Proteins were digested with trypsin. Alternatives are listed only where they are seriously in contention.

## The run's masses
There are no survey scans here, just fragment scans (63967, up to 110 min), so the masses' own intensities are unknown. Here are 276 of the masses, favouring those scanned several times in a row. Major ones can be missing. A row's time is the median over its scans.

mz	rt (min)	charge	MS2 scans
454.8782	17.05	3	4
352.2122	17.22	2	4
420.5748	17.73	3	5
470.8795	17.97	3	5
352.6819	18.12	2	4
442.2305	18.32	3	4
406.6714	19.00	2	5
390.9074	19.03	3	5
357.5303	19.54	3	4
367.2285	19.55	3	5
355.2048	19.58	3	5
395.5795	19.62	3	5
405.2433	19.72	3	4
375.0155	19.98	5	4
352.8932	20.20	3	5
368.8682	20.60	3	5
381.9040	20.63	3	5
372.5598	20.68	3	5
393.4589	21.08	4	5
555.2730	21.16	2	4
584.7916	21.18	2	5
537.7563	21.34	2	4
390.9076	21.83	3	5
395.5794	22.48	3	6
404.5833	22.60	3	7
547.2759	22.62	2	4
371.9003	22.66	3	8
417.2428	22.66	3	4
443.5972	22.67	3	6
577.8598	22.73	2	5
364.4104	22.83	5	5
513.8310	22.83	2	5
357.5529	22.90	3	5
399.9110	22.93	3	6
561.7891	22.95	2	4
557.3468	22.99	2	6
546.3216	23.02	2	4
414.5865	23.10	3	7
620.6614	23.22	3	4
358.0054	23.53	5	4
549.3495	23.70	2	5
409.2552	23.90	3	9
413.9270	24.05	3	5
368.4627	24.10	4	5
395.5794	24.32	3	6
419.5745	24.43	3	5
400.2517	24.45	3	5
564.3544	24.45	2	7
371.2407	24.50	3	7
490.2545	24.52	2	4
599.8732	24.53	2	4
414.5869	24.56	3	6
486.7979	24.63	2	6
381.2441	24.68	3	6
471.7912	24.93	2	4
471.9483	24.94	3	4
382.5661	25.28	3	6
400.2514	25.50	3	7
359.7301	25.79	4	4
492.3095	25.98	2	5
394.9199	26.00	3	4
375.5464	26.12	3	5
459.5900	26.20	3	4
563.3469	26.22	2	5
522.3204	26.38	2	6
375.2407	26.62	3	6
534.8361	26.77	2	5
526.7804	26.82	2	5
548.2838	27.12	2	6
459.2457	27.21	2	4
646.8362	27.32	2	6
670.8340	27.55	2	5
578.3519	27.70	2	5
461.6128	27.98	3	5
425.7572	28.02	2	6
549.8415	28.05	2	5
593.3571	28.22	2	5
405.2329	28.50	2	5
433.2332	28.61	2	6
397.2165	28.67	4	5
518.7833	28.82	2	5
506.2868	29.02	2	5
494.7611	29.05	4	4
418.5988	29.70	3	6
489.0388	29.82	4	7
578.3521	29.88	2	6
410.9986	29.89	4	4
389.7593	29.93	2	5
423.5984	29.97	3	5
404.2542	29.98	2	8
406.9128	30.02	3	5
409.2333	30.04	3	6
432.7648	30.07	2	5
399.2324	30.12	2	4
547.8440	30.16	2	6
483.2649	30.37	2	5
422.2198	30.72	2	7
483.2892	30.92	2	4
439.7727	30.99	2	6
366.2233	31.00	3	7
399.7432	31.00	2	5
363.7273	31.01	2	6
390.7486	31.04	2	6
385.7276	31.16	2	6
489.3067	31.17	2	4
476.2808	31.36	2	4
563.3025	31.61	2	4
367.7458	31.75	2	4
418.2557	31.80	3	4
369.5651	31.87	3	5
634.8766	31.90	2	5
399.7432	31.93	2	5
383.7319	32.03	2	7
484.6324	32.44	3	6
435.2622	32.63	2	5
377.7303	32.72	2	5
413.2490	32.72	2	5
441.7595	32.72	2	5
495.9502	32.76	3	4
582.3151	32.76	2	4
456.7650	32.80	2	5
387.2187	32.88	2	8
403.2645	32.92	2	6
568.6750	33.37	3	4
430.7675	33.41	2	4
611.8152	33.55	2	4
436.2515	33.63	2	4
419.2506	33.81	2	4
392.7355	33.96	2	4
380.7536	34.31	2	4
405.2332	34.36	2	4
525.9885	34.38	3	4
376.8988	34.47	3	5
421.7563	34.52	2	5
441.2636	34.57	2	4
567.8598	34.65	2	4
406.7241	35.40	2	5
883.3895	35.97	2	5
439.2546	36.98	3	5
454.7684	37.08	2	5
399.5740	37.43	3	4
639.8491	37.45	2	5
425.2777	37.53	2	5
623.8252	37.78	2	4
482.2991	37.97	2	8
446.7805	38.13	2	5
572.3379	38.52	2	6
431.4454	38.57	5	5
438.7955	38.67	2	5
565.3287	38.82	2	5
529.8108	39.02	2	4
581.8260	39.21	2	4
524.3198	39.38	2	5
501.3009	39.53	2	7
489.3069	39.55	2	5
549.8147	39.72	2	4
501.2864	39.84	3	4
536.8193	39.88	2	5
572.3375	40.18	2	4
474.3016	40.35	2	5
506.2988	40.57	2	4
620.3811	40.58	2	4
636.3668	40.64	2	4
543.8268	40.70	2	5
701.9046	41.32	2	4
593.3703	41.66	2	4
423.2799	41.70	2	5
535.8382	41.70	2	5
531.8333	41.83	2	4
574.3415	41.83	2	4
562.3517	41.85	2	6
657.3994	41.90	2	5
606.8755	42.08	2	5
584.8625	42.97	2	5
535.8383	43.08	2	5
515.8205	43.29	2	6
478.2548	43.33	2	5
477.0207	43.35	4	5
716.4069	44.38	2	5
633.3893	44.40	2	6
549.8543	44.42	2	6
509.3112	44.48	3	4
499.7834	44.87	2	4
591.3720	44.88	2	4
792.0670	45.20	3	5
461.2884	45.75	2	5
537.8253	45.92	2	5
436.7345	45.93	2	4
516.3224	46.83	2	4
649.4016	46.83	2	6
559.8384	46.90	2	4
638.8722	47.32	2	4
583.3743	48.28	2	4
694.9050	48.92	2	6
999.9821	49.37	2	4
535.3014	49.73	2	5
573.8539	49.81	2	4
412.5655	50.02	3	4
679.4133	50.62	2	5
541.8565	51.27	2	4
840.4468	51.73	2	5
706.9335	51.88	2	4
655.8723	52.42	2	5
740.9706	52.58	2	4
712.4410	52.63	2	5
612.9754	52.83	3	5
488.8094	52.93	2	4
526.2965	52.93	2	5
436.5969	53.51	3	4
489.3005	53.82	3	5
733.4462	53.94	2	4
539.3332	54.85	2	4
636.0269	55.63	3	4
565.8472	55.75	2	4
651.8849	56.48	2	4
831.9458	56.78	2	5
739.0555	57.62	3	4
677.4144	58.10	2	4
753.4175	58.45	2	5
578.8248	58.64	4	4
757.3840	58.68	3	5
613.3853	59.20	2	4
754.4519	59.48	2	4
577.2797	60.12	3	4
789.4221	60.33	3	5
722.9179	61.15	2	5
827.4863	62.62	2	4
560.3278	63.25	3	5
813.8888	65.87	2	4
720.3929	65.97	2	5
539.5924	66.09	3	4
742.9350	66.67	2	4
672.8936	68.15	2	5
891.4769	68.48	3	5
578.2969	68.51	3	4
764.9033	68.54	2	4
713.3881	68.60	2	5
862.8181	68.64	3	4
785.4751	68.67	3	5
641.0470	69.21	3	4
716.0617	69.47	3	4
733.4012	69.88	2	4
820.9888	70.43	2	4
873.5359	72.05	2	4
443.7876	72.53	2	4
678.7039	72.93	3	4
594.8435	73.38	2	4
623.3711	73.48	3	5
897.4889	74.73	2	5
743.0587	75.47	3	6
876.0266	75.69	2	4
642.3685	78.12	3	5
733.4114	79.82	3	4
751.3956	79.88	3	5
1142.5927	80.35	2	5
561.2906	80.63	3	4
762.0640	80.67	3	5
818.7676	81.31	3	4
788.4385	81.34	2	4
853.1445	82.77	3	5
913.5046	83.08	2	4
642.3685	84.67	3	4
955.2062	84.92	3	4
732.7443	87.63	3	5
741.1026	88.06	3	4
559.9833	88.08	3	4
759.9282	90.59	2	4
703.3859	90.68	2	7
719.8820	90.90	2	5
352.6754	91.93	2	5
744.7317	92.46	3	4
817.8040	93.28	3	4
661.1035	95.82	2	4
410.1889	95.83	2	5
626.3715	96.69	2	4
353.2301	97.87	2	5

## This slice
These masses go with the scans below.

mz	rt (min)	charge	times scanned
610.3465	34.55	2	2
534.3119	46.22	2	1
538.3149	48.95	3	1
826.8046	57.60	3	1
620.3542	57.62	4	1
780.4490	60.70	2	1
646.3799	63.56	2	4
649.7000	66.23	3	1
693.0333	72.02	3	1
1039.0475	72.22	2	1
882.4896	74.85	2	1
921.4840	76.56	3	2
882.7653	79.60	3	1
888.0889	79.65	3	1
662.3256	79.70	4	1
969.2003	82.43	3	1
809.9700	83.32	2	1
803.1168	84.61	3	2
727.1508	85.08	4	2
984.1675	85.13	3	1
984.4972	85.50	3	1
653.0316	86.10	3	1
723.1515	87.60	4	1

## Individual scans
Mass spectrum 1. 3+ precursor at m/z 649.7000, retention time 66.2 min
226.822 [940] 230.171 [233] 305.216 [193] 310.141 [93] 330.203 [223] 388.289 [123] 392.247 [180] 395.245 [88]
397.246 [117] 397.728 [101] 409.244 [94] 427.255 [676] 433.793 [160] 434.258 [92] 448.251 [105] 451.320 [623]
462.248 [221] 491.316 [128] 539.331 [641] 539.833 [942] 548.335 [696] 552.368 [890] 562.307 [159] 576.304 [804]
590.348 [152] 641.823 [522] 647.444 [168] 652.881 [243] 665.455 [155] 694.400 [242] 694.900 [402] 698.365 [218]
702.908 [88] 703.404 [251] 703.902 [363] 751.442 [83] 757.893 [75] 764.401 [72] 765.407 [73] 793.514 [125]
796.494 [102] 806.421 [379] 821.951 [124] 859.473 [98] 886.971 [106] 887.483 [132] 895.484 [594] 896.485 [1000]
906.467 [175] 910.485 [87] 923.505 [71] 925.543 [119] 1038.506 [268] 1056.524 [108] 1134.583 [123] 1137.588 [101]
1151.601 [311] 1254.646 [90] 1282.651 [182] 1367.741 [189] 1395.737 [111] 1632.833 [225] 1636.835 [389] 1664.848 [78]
Interpretation: (+304.21)-RFGEEVEMITK(+304.21) (99%)
Identified fragments: 305.216: tag ion; 397.728: b4++; 451.320: y1; 462.248: b5++; 552.368: y2; 576.304: b7++; 641.823: b8++; 647.444: y3-H2O; 665.455: y3; 698.365: b9++; 796.494: y4; 906.467: b5-NH3; 923.505: b5; 925.543: y5; 1134.583: b7-NH3; 1151.601: b7; 1254.646: a8; 1282.651: b8; 1367.741: a9; 1395.737: b9

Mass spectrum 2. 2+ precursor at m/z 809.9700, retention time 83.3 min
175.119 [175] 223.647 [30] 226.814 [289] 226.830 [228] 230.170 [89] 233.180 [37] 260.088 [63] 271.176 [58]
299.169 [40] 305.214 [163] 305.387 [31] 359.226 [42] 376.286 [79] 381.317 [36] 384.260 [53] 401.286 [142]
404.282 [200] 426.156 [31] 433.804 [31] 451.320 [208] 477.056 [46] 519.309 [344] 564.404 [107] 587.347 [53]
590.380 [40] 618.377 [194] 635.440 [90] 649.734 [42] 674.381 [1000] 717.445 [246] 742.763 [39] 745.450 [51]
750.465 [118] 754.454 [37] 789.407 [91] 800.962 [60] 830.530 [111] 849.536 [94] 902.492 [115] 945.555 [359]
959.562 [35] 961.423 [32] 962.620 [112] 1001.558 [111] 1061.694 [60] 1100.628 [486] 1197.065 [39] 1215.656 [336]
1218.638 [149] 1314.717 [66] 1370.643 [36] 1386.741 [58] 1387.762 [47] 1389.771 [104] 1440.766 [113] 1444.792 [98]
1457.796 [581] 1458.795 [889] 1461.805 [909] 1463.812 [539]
Interpretation: (+304.21)-VDVVLDSGELLR (99%)
Identified fragments: 175.119: y1; 260.088: int(DSG); 271.176: y2-NH3; 305.214: tag ion; 376.286: a1; 384.260: y3-NH3; 401.286: y3; 404.282: b1; 519.309: b2; 587.347: y5; 590.380: a3; 618.377: b3; 674.381: y6; 717.445: b4; 789.407: y7; 800.962: precursor-H2O++; 830.530: b5; 902.492: y8; 945.555: b6; 1001.558: y9; 1100.628: y10; 1215.656: y11

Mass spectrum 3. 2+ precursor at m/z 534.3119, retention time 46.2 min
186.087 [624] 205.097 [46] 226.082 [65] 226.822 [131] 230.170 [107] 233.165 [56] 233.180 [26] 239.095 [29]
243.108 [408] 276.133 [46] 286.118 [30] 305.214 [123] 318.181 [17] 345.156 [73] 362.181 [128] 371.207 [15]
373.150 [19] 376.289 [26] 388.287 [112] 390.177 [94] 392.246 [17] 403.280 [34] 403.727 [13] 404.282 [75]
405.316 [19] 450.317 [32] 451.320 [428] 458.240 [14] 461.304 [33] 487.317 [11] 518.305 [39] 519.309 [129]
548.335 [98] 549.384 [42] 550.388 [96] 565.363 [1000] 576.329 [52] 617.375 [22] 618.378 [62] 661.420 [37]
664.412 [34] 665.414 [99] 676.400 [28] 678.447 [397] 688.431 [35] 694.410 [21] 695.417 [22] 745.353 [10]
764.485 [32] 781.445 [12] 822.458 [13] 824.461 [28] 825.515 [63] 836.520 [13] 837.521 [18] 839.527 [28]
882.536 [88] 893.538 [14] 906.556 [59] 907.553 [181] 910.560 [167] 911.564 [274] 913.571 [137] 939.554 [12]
Interpretation: NAGFINK(+304.21) (98%)
Identified fragments: 186.087: b2; 205.097: int(GF); 226.082: b3-NH3; 243.108: b3; 276.133: int(AGF); 305.214: tag ion; 318.181: int(GFI); 362.181: a4; 373.150: b4-NH3; 390.177: b4; 451.320: y1; 548.335: y2-NH3; 565.363: y2; 661.420: y3-NH3; 678.447: y3; 825.515: y4; 882.536: y5

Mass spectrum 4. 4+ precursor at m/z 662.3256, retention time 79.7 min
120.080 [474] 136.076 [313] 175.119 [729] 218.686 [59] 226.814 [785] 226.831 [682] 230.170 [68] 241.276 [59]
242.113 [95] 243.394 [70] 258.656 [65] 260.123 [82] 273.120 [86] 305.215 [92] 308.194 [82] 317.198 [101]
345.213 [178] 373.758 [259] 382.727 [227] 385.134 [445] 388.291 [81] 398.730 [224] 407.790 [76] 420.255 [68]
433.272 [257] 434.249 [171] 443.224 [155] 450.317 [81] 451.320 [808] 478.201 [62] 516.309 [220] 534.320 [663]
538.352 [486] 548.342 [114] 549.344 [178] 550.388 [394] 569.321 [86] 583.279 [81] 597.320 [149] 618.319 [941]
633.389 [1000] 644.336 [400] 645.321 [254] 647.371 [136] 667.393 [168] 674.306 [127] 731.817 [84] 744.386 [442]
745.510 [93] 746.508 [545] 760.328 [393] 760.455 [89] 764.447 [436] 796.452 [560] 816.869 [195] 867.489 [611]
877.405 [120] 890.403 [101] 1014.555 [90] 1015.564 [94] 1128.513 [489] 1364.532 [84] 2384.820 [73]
Interpretation: (+304.21)-QTVYAFLGDGEMDEPESK(+304.21) with a sodium ion in place of a proton (+21.982 Da) (unlocalised) (90%)
Identified fragments: 120.080: imm. F; 136.076: imm. Y; 305.215: tag ion; 382.727: y4++; 433.272: b1; 451.320: y1; 516.309: b2-H2O; 534.320: b2; 538.352: y2; 633.389: b3; 667.393: y3; 674.306: y9++; 731.817: y10++; 760.328: y11++; 764.447: y4; 796.452: b4; 816.869: y12++; 867.489: b5; 890.403: y13++; 1014.555: b6; 1015.564: b6 M+1

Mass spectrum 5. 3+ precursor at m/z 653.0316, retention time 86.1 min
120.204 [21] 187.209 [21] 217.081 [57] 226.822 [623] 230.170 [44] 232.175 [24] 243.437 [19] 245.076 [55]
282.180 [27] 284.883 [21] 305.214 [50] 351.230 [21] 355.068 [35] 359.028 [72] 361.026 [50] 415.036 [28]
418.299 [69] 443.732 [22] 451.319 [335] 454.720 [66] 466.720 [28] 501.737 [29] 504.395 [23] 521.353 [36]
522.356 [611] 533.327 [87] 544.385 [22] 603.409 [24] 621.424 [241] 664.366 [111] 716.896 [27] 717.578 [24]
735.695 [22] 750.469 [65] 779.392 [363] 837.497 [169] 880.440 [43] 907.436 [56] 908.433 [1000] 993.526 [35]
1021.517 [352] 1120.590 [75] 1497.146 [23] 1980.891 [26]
Interpretation: (+304.21)-LDMDELVSEVAK(+304.21) (99%)
Identified fragments: 217.081: int(SE); 245.076: int(DE); 305.214: tag ion; 418.299: b1; 451.319: y1; 522.356: y2; 533.327: b2; 621.424: y3; 664.366: b3; 750.469: y4; 779.392: b4; 837.497: y5; 880.440: a5; 908.433: b5; 993.526: a6; 1021.517: b6; 1120.590: b7

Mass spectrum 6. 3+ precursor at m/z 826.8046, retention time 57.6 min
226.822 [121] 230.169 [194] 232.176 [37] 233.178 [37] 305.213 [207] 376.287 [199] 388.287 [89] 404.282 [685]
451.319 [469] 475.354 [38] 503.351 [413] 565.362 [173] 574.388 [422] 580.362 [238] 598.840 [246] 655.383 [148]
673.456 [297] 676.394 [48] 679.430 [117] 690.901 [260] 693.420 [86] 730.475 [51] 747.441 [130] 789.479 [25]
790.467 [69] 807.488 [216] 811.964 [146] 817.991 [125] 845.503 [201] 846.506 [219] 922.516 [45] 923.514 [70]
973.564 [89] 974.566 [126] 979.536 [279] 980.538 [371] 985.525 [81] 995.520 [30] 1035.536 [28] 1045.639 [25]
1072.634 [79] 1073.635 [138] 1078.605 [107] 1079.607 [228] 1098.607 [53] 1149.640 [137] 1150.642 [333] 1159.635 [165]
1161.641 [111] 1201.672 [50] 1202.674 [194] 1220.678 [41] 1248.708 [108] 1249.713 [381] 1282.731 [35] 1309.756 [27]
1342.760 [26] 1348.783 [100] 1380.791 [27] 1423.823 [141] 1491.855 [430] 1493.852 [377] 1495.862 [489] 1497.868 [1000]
Interpretation: (+304.21)-TK(+304.21)GGEDLALEYQNK(+304.21) (99%)
Identified fragments: 305.213: tag ion; 451.319: y1; 565.362: y2; 598.840: b6++; 655.383: b7++; 676.394: y3-NH3; 690.901: b8++; 693.420: y3; 747.441: b9++; 811.964: b10++; 985.525: y5; 1098.607: y6; 1282.731: y8; 1309.756: b7; 1380.791: b8
Looks chimeric with: (+304.21)-VVAVGDQVEK(+304.21), charge 2, m/z 826.50; its peaks: 503.351: b2; 574.388: b3; 580.362: y2; 673.456: b4; 679.430: y3; 730.475: b5; 807.488: y4; 845.503: b6; 922.516: y5; 973.564: b7; 979.536: y6; 1072.634: b8; 1078.605: y7; 1149.640: y8; 1201.672: b9; 1248.708: y9

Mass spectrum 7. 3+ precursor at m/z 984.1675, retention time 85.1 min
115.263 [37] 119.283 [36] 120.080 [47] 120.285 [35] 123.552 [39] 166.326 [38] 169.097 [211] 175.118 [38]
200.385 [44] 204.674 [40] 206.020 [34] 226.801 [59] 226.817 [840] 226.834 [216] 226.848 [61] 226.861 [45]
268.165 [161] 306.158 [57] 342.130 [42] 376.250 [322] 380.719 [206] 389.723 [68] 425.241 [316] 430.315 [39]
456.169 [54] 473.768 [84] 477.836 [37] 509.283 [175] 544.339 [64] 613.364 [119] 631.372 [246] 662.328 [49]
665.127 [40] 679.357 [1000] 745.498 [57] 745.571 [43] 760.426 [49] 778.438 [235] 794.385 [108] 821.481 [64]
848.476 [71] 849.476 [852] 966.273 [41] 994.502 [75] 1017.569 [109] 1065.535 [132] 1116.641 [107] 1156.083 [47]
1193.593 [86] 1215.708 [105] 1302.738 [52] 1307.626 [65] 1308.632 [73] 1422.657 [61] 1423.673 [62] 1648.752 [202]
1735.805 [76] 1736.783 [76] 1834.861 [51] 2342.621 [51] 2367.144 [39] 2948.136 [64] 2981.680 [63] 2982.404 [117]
Interpretation: (+304.21)-APASFAPAVVSPEDNGAASLDPLYMR (99%)
Identified fragments: 120.080: imm. F; 169.097: int(PA); 175.118: y1; 268.165: int(PAV); 306.158: y2; 342.130: int(PED); 376.250: b1; 456.169: int(PEDN); 544.339: b3; 613.364: b4-H2O; 631.372: b4; 662.328: y5-NH3; 679.357: y5; 760.426: b5-H2O; 778.438: b5; 794.385: y6; 821.481: a6; 849.476: b6; 994.502: y8; 1017.569: b8; 1065.535: y9; 1116.641: b9; 1193.593: y11; 1215.708: b10; 1302.738: b11; 1307.626: y12; 1308.632: y12 M+1; 1422.657: y13; 1648.752: y15; 1735.805: y16; 1834.861: y17

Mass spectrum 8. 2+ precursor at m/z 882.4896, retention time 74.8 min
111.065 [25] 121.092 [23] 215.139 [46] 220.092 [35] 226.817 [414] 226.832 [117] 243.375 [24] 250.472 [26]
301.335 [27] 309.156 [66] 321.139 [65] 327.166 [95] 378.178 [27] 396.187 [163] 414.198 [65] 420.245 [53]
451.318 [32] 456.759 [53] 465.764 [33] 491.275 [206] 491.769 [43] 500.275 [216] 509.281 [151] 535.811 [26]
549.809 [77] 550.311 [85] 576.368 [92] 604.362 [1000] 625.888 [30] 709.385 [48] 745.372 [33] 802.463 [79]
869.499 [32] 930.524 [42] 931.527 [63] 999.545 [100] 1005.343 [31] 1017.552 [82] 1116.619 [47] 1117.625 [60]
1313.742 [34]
Interpretation: (+304.21)-DAIPTQSVLTITSN (99%)
Identified fragments: 215.139: int(LT); 220.092: y2; 309.156: int(PTQ-H2O); 321.139: y3; 327.166: int(PTQ); 414.198: int(PTQS); 420.245: b1; 491.275: b2; 576.368: a3; 604.362: b3; 802.463: b5; 930.524: b6; 999.545: b7-H2O; 1017.552: b7; 1116.619: b8; 1117.625: b8 M+1; 1313.742: b10-NH3

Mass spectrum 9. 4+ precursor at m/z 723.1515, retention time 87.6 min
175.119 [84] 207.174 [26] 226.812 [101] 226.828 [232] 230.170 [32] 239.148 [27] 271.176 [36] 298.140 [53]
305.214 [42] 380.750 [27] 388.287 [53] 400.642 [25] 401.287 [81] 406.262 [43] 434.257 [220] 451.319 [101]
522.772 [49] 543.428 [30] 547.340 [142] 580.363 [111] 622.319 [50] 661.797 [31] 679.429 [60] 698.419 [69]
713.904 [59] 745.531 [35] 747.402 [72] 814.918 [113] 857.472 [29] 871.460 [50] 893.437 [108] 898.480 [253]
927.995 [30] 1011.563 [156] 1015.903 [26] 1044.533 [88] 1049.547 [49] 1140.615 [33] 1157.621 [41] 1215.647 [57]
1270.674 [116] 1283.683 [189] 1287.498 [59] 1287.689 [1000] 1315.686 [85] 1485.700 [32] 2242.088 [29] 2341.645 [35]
Interpretation: (+304.21)-AMDVDGMGDK(+304.21)IIDQLVEK(+304.21) (99%)
Identified fragments: 305.214: tag ion; 451.319: y1; 580.363: y2; 622.319: b3; 679.429: y3; 814.918: b10++; 871.460: b11++; 893.437: b6; 927.995: b12++; 1049.547: b14++

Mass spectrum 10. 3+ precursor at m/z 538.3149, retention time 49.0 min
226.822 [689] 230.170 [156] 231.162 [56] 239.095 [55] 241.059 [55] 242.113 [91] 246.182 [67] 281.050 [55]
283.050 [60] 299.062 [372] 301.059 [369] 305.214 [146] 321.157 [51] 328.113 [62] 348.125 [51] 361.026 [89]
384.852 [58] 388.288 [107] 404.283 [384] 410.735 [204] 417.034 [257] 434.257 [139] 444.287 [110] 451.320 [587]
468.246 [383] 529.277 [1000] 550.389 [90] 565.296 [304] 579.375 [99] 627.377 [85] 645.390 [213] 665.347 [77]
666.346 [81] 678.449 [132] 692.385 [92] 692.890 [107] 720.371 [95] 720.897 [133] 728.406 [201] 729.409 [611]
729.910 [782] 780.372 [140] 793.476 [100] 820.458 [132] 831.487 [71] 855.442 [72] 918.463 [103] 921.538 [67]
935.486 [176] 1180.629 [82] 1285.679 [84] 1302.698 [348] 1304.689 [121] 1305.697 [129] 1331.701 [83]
Interpretation: (+304.21)-RFPDDVQK(+304.21) (99%)
Identified fragments: 231.162: b1++; 305.214: tag ion; 410.735: b4++; 451.320: y1; 468.246: b5++; 579.375: y2; 678.449: y3; 793.476: y4; 820.458: b4; 918.463: b5-NH3; 935.486: b5

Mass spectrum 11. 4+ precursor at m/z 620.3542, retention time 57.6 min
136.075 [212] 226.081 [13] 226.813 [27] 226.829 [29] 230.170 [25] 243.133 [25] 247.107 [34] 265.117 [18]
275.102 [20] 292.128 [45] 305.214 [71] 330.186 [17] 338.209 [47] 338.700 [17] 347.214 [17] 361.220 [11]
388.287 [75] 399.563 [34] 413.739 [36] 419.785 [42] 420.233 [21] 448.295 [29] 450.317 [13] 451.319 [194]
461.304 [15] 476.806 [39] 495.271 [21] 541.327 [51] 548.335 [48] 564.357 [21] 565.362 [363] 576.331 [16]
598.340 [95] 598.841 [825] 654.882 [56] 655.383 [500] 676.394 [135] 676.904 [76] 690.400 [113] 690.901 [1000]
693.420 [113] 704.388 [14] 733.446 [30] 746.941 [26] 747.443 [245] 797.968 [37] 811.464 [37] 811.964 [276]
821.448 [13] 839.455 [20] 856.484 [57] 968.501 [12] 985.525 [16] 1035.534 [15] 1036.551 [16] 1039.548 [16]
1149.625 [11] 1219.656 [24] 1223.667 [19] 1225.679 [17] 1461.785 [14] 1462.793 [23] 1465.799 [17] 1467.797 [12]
Same neutral mass as scan 6, in a different charge state and at about the same time. The peaks in common include that scan's b7++, b8++, b9++, b10++, y1, y2, y3 and y5.
Interpretation: (+304.21)-TK(+304.21)GGEDLALEYQNK(+304.21) (99%)
Identified fragments: 136.075: imm. Y; 243.133: int(LE); 292.128: int(YQ); 305.214: tag ion; 338.700: y3-NH3++; 347.214: y3++; 419.785: b2++; 420.233: y4-NH3++; 448.295: b3++; 451.319: y1; 476.806: b4++; 541.327: b5++; 548.335: y2-NH3; 565.362: y2; 598.841: b6++; 655.383: b7++; 676.394: y3-NH3; 690.901: b8++; 693.420: y3; 747.443: b9++; 811.964: b10++; 839.455: y4-NH3; 856.484: y4; 968.501: y5-NH3; 985.525: y5

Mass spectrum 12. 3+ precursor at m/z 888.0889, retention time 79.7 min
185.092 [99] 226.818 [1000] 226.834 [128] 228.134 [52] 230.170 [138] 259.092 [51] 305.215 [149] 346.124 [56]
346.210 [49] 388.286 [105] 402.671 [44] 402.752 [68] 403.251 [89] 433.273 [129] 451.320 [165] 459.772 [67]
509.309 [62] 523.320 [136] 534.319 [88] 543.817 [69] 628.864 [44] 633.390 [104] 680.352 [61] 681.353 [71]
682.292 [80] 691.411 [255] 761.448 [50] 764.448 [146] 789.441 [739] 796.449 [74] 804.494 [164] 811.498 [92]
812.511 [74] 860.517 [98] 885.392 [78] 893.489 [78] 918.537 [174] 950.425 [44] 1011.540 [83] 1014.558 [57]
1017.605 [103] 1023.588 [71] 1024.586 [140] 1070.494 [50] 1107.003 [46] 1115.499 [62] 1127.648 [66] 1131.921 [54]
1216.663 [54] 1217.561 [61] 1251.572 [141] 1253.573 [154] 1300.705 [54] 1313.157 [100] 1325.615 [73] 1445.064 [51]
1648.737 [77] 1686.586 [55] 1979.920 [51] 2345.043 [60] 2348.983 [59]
Compared with scan 4, the neutral mass is about 15.97 Da heavier. The peaks in common include scan 4's b1, b2, b3, b4, b6, y1 and y4. Moved by the same mass, divided by the ion's charge: scan 4's y9++ to 682.292.
Interpretation: (+304.21)-QTVYAFLGDGEMDEPESK(+304.21) with a potassium ion in place of a proton (+37.956 Da); the site is not settled (90%)
Identified fragments: 305.215: tag ion; 433.273: b1; 451.320: y1; 534.319: b2; 633.390: b3; 682.292: y9++; 764.448: y4; 796.449: b4; 893.489: y5; 1014.558: b6; 1115.499: y17++; 1127.648: b7

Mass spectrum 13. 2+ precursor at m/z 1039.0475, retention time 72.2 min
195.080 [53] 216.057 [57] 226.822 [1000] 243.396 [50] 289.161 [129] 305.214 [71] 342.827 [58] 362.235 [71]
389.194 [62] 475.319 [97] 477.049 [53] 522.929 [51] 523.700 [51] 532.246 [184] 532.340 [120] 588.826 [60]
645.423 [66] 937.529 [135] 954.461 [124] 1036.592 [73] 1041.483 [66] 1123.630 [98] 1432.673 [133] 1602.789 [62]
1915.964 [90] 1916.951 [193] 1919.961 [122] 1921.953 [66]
Interpretation: (+304.21)-GIGIYEVSPPLDQDNR (99%)
Identified fragments: 289.161: y2; 305.214: tag ion; 362.235: b1; 475.319: b2; 532.246: y4; 532.340: b3; 645.423: b4; 937.529: b6; 954.461: y8; 1036.592: b7; 1123.630: b8; 1432.673: y12

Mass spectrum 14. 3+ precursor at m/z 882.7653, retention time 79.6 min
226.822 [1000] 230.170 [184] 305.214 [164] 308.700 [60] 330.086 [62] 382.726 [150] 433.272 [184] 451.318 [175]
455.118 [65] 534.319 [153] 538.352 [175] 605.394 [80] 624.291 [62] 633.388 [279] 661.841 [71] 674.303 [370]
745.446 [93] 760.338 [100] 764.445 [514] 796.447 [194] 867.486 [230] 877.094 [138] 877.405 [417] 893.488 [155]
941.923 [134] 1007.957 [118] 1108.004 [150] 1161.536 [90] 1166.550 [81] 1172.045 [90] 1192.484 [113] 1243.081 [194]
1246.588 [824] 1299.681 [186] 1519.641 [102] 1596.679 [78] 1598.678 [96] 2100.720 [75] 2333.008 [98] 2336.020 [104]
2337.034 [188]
Same neutral mass as scan 4, in a different charge state and at about the same time. A modification may sit on another residue here, which would move the fragments between the two sites. The peaks in common include that scan's b3, b4, b5, y1, y2, y4, y4++ and y9++.
Interpretation: (+304.21)-QTVYAFLGDGEMDEPESK(+304.21) with a sodium ion in place of a proton (+21.982 Da); the site is not settled (90%)
Identified fragments: 305.214: tag ion; 382.726: y4++; 433.272: b1; 451.318: y1; 455.118: int(GEMD(+21.98)); 534.319: b2; 538.352: y2; 605.394: a3; 633.388: b3; 674.303: y9++; 764.445: y4; 796.447: b4; 867.486: b5; 877.094: precursor-NH3+++; 893.488: y5; 1161.536: y7; 1299.681: b9; 1519.641: y11

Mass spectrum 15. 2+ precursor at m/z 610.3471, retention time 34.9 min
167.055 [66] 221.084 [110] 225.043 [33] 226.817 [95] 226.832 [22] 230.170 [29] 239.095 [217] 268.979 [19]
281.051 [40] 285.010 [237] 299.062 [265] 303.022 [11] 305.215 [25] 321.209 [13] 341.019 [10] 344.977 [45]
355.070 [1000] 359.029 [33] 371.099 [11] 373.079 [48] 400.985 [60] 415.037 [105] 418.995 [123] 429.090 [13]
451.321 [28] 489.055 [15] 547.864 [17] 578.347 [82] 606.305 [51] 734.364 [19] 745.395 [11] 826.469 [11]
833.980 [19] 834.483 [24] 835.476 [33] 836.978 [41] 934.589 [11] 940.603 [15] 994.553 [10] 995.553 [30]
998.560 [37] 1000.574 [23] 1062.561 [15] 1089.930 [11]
Interpretation: no confident match

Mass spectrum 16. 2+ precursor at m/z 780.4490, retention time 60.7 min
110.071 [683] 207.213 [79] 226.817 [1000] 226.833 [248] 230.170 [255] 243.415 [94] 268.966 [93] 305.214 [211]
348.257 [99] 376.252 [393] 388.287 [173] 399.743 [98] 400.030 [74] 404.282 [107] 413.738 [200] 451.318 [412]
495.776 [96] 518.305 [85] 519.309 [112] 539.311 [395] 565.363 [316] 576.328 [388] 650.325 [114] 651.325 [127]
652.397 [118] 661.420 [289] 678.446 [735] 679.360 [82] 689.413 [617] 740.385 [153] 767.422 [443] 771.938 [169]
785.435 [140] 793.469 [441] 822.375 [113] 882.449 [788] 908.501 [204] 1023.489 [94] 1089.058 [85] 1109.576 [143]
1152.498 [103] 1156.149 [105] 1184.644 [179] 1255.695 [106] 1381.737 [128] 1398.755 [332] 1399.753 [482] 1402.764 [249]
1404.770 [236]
Interpretation: (+304.21)-AYIDN(+0.98)LNK(+304.21) (85%) / (+304.21)-AYLDN(+0.98)LNK(+304.21) (10%)
Leucine and isoleucine cannot be told apart here.
Identified fragments for the first candidate: 305.214: tag ion; 348.257: a1; 376.252: b1; 451.318: y1; 539.311: b2; 565.363: y2; 652.397: b3; 661.420: y3-NH3; 678.446: y3; 767.422: b4; 771.938: precursor-NH3++; 793.469: y4; 882.449: b5; 908.501: y5; 1109.576: b7; 1184.644: y7

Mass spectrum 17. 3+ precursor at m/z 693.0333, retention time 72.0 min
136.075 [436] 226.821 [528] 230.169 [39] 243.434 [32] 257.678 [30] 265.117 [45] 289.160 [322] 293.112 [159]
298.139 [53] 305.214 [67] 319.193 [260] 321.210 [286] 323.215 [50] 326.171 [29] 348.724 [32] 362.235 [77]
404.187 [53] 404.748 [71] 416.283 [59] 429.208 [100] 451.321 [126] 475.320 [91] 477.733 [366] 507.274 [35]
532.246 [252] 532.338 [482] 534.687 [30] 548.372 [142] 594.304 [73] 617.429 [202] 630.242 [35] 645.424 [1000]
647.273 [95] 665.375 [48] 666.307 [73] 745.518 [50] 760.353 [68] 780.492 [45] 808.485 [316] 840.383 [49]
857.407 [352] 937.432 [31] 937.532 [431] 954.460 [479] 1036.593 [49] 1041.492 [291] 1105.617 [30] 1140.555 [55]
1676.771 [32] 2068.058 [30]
The same neutral mass as scan 13, in a different charge state and at about the same time. Recurring here: that scan's b2, b3, b4, b6, b7, y2, y4 and y8.
Interpretation: (+304.21)-GIGIYEVSPPLDQDNR (99%)
Identified fragments: 136.075: imm. Y; 265.117: int(YE-CO); 289.160: y2; 293.112: int(YE); 305.214: tag ion; 326.171: int(PLD); 362.235: b1; 404.187: y3; 429.208: y7++; 475.320: b2; 477.733: y8++; 532.246: y4; 532.338: b3; 617.429: a4; 630.242: y5-NH3; 645.424: b4; 647.273: y5; 666.307: int(PPLDQD); 760.353: y6; 780.492: a5; 808.485: b5; 840.383: y7-NH3; 857.407: y7; 937.432: y8-NH3; 937.532: b6; 954.460: y8; 1036.593: b7; 1041.492: y9; 1105.617: b8-H2O; 1140.555: y10

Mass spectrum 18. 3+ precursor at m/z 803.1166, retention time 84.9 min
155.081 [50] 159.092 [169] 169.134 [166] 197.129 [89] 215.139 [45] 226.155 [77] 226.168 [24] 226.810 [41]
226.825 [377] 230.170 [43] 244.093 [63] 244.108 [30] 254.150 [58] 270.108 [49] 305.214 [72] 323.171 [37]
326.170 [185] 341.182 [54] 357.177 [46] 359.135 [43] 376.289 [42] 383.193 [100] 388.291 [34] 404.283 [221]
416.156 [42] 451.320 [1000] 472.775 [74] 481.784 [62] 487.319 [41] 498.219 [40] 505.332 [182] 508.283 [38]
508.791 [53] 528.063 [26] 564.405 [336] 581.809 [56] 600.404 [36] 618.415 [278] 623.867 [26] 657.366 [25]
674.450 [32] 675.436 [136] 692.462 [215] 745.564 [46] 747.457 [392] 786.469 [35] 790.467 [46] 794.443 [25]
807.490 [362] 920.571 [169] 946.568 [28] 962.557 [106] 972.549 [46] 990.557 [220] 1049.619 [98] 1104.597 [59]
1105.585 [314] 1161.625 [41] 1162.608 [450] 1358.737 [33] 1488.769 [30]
Interpretation: (+304.21)-VTIEGWN(+0.98)GPVEIDQIK(+304.21) (98%)
Identified fragments: 155.081: int(GP); 159.092: imm. W; 169.134: int(PV-CO); 197.129: int(PV); 215.139: int(TI); 244.093: int(DQ); 244.108: int(GW); 254.150: int(GPV); 270.108: int(N(+0.98)GP); 305.214: tag ion; 326.170: int(PVE); 357.177: int(IDQ); 359.135: int(GWN(+0.98)); 376.289: a1; 383.193: int(GPVE); 404.283: b1; 416.156: int(GWN(+0.98)G); 451.320: y1; 487.319: b2-H2O; 505.332: b2; 564.405: y2; 600.404: b3-H2O; 618.415: b3; 674.450: y3-H2O; 675.436: y3-NH3; 692.462: y3; 747.457: b4; 786.469: b5-H2O; 790.467: y4-NH3; 807.490: y4; 920.571: y5; 972.549: b6-H2O; 990.557: b6; 1049.619: y6; 1105.585: b7; 1162.608: b8; 1358.737: b10

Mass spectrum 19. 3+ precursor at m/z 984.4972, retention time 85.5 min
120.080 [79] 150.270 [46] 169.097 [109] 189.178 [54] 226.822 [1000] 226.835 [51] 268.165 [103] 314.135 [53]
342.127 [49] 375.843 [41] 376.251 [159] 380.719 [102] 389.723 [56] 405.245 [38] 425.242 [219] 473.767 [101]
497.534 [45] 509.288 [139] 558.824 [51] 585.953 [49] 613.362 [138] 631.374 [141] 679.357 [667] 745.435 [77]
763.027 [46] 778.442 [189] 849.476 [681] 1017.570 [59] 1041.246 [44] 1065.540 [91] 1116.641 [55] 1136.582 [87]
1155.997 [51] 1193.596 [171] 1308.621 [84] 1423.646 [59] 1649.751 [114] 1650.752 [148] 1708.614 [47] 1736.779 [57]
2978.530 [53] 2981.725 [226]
Against scan 7, the neutral mass is about 0.99 Da heavier. The peaks in common include that scan's b4, b5, b6, b8, b9, y5, y9 and y11. Moved by the same mass: scan 7's y12 to 1308.621, y13 to 1423.646, y15 to 1649.751, y16 to 1736.779.
Interpretation: (+304.21)-APASFAPAVVSPEDN(+0.98)GAASLDPLYMR (99%)
Identified fragments: 120.080: imm. F; 169.097: int(PA); 268.165: int(PAV); 314.135: int(SPE); 342.127: int(PED); 376.251: b1; 613.362: b4-H2O; 631.374: b4; 679.357: y5; 778.442: b5; 849.476: b6; 1017.570: b8; 1065.540: y9; 1116.641: b9; 1136.582: y10; 1193.596: y11; 1308.621: y12; 1423.646: y13; 1649.751: y15; 1650.752: y15 M+1; 1736.779: y16

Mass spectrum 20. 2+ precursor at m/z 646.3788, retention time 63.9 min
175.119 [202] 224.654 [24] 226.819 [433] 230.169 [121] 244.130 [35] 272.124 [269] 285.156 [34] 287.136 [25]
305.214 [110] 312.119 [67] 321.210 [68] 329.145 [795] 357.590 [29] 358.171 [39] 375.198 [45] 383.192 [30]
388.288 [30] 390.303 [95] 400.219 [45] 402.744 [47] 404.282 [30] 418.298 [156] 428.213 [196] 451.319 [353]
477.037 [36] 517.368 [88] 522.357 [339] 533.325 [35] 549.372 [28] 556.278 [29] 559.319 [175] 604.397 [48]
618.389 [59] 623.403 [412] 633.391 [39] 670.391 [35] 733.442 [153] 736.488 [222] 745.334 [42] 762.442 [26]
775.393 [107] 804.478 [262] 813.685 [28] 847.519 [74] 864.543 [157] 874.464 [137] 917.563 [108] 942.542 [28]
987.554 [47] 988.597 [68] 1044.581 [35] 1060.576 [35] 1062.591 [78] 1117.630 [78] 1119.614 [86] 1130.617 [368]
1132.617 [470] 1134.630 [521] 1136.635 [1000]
Interpretation: (+304.21)-LVSEALAER (99%)
Identified fragments: 175.119: y1; 287.136: y2-NH3; 305.214: tag ion; 358.171: y3-NH3; 375.198: y3; 390.303: a1; 418.298: b1; 517.368: b2; 559.319: y5; 604.397: b3; 733.442: b4; 775.393: y7; 804.478: b5; 874.464: y8; 917.563: b6; 988.597: b7

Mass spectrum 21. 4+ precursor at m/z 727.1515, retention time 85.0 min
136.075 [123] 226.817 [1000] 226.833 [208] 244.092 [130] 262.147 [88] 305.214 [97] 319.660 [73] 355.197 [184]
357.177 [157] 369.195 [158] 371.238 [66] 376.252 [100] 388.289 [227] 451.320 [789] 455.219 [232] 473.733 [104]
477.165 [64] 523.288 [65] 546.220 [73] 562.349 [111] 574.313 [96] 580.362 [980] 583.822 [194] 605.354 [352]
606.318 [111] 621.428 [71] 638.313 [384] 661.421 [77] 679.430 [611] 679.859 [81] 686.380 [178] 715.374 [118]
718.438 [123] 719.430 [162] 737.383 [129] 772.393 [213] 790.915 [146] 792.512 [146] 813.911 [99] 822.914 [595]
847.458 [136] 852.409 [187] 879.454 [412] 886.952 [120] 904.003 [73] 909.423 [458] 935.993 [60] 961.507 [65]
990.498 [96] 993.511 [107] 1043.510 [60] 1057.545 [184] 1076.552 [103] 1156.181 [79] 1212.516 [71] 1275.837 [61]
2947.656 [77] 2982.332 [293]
Against scan 9, the neutral mass is about 16.00 Da heavier. The peaks in common include that scan's y1, y2 and y3. Moved by the same mass, divided by the ion's charge: scan 9's b3 to 638.313, b6 to 909.423, b10++ to 822.914, b11++ to 879.454, b12++ to 935.993.
Interpretation: (+304.21)-AM(+15.99)DVDGMGDK(+304.21)IIDQLVEK(+304.21) (99%)
Identified fragments: 244.092: int(DQ); 305.214: tag ion; 357.177: int(IDQ); 376.252: b1; 451.320: y1; 477.165: int(M(+15.99)DVD); 523.288: b2; 562.349: y2-H2O; 574.313: b3-CH4SO; 580.362: y2; 605.354: int(GDK(+304.21)); 638.313: b3; 661.421: y3-H2O; 679.430: y3; 718.438: int(GDK(+304.21)I); 737.383: b4; 792.512: y4; 813.911: b10-H2O++; 822.914: b10++; 852.409: b5; 879.454: b11++; 909.423: b6; 935.993: b12++; 993.511: b13++; 1057.545: b14++; 1212.516: b9

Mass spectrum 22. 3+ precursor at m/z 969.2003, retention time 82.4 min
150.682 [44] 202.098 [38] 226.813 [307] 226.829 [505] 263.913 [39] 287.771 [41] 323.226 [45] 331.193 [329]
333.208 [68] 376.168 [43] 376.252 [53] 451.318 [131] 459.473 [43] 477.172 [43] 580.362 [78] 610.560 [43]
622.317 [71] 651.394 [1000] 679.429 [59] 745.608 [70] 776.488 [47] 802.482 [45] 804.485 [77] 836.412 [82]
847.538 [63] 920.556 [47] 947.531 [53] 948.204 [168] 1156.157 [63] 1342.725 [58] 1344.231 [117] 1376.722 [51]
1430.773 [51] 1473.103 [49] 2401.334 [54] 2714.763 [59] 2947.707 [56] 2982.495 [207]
The same neutral mass as scan 21, at another charge, but 3 min earlier. A modification may sit on another residue here, which would move the fragments between the two sites. The peaks in common include that scan's b1, y1, y2 and y3.
Interpretation: (+304.21)-AMDVDGM(+15.99)GDK(+304.21)IIDQLVEK(+304.21) (90%)
Identified fragments: 376.252: b1; 451.318: y1; 580.362: y2; 622.317: b3; 679.429: y3; 836.412: b5; 847.538: y9++

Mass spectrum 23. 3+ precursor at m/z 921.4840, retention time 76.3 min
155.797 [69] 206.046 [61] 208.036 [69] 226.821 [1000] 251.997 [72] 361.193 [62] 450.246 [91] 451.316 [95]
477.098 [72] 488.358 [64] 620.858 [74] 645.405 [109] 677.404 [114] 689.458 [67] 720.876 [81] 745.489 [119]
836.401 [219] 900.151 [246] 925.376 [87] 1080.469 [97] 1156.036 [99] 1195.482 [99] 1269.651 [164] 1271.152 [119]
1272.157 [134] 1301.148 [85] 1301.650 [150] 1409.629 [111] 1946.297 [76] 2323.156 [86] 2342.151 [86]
Interpretation: (+304.21)-K(+304.21)IM(+15.99)NELITDEDWAEFQR (90%)
Identified fragments: 450.246: y3; 620.858: b5++; 677.404: b6++; 836.401: y6; 900.151: precursor-CH4SO+++; 1080.469: y8; 1409.629: y11

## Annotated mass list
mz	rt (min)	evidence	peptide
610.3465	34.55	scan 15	unknown
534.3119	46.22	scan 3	NAGFINK(+304.21)
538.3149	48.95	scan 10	(+304.21)-RFPDDVQK(+304.21)
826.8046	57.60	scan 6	(+304.21)-TK(+304.21)GGEDLALEYQNK(+304.21)
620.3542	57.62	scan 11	(+304.21)-TK(+304.21)GGEDLALEYQNK(+304.21)
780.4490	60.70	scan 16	(+304.21)-AYIDN(+0.98)LNK(+304.21)
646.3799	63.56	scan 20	(+304.21)-LVSEALAER
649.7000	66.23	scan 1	(+304.21)-RFGEEVEMITK(+304.21)
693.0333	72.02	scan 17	(+304.21)-GIGIYEVSPPLDQDNR
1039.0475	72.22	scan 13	(+304.21)-GIGIYEVSPPLDQDNR
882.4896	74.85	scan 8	(+304.21)-DAIPTQSVLTITSN
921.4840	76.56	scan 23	(+304.21)-K(+304.21)IM(+15.99)NELITDEDWAEFQR
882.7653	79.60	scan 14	(+304.21)-QTVYAFLGDGEMDEPESK(+304.21), carrying a sodium ion in place of a proton (+21.982 Da) at an undetermined site
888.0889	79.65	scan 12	(+304.21)-QTVYAFLGDGEMDEPESK(+304.21) and a potassium ion in place of a proton (+37.956 Da), position not fixed by the fragments
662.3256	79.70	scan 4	(+304.21)-QTVYAFLGDGEMDEPESK(+304.21) + a sodium ion in place of a proton (+21.982 Da) (site open)
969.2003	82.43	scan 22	(+304.21)-AMDVDGM(+15.99)GDK(+304.21)IIDQLVEK(+304.21)
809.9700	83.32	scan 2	(+304.21)-VDVVLDSGELLR
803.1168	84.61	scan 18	(+304.21)-VTIEGWN(+0.98)GPVEIDQIK(+304.21)
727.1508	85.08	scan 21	(+304.21)-AM(+15.99)DVDGMGDK(+304.21)IIDQLVEK(+304.21)
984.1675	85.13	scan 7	(+304.21)-APASFAPAVVSPEDNGAASLDPLYMR
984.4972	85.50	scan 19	(+304.21)-APASFAPAVVSPEDN(+0.98)GAASLDPLYMR
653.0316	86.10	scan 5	(+304.21)-LDMDELVSEVAK(+304.21)
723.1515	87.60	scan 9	(+304.21)-AMDVDGMGDK(+304.21)IIDQLVEK(+304.21)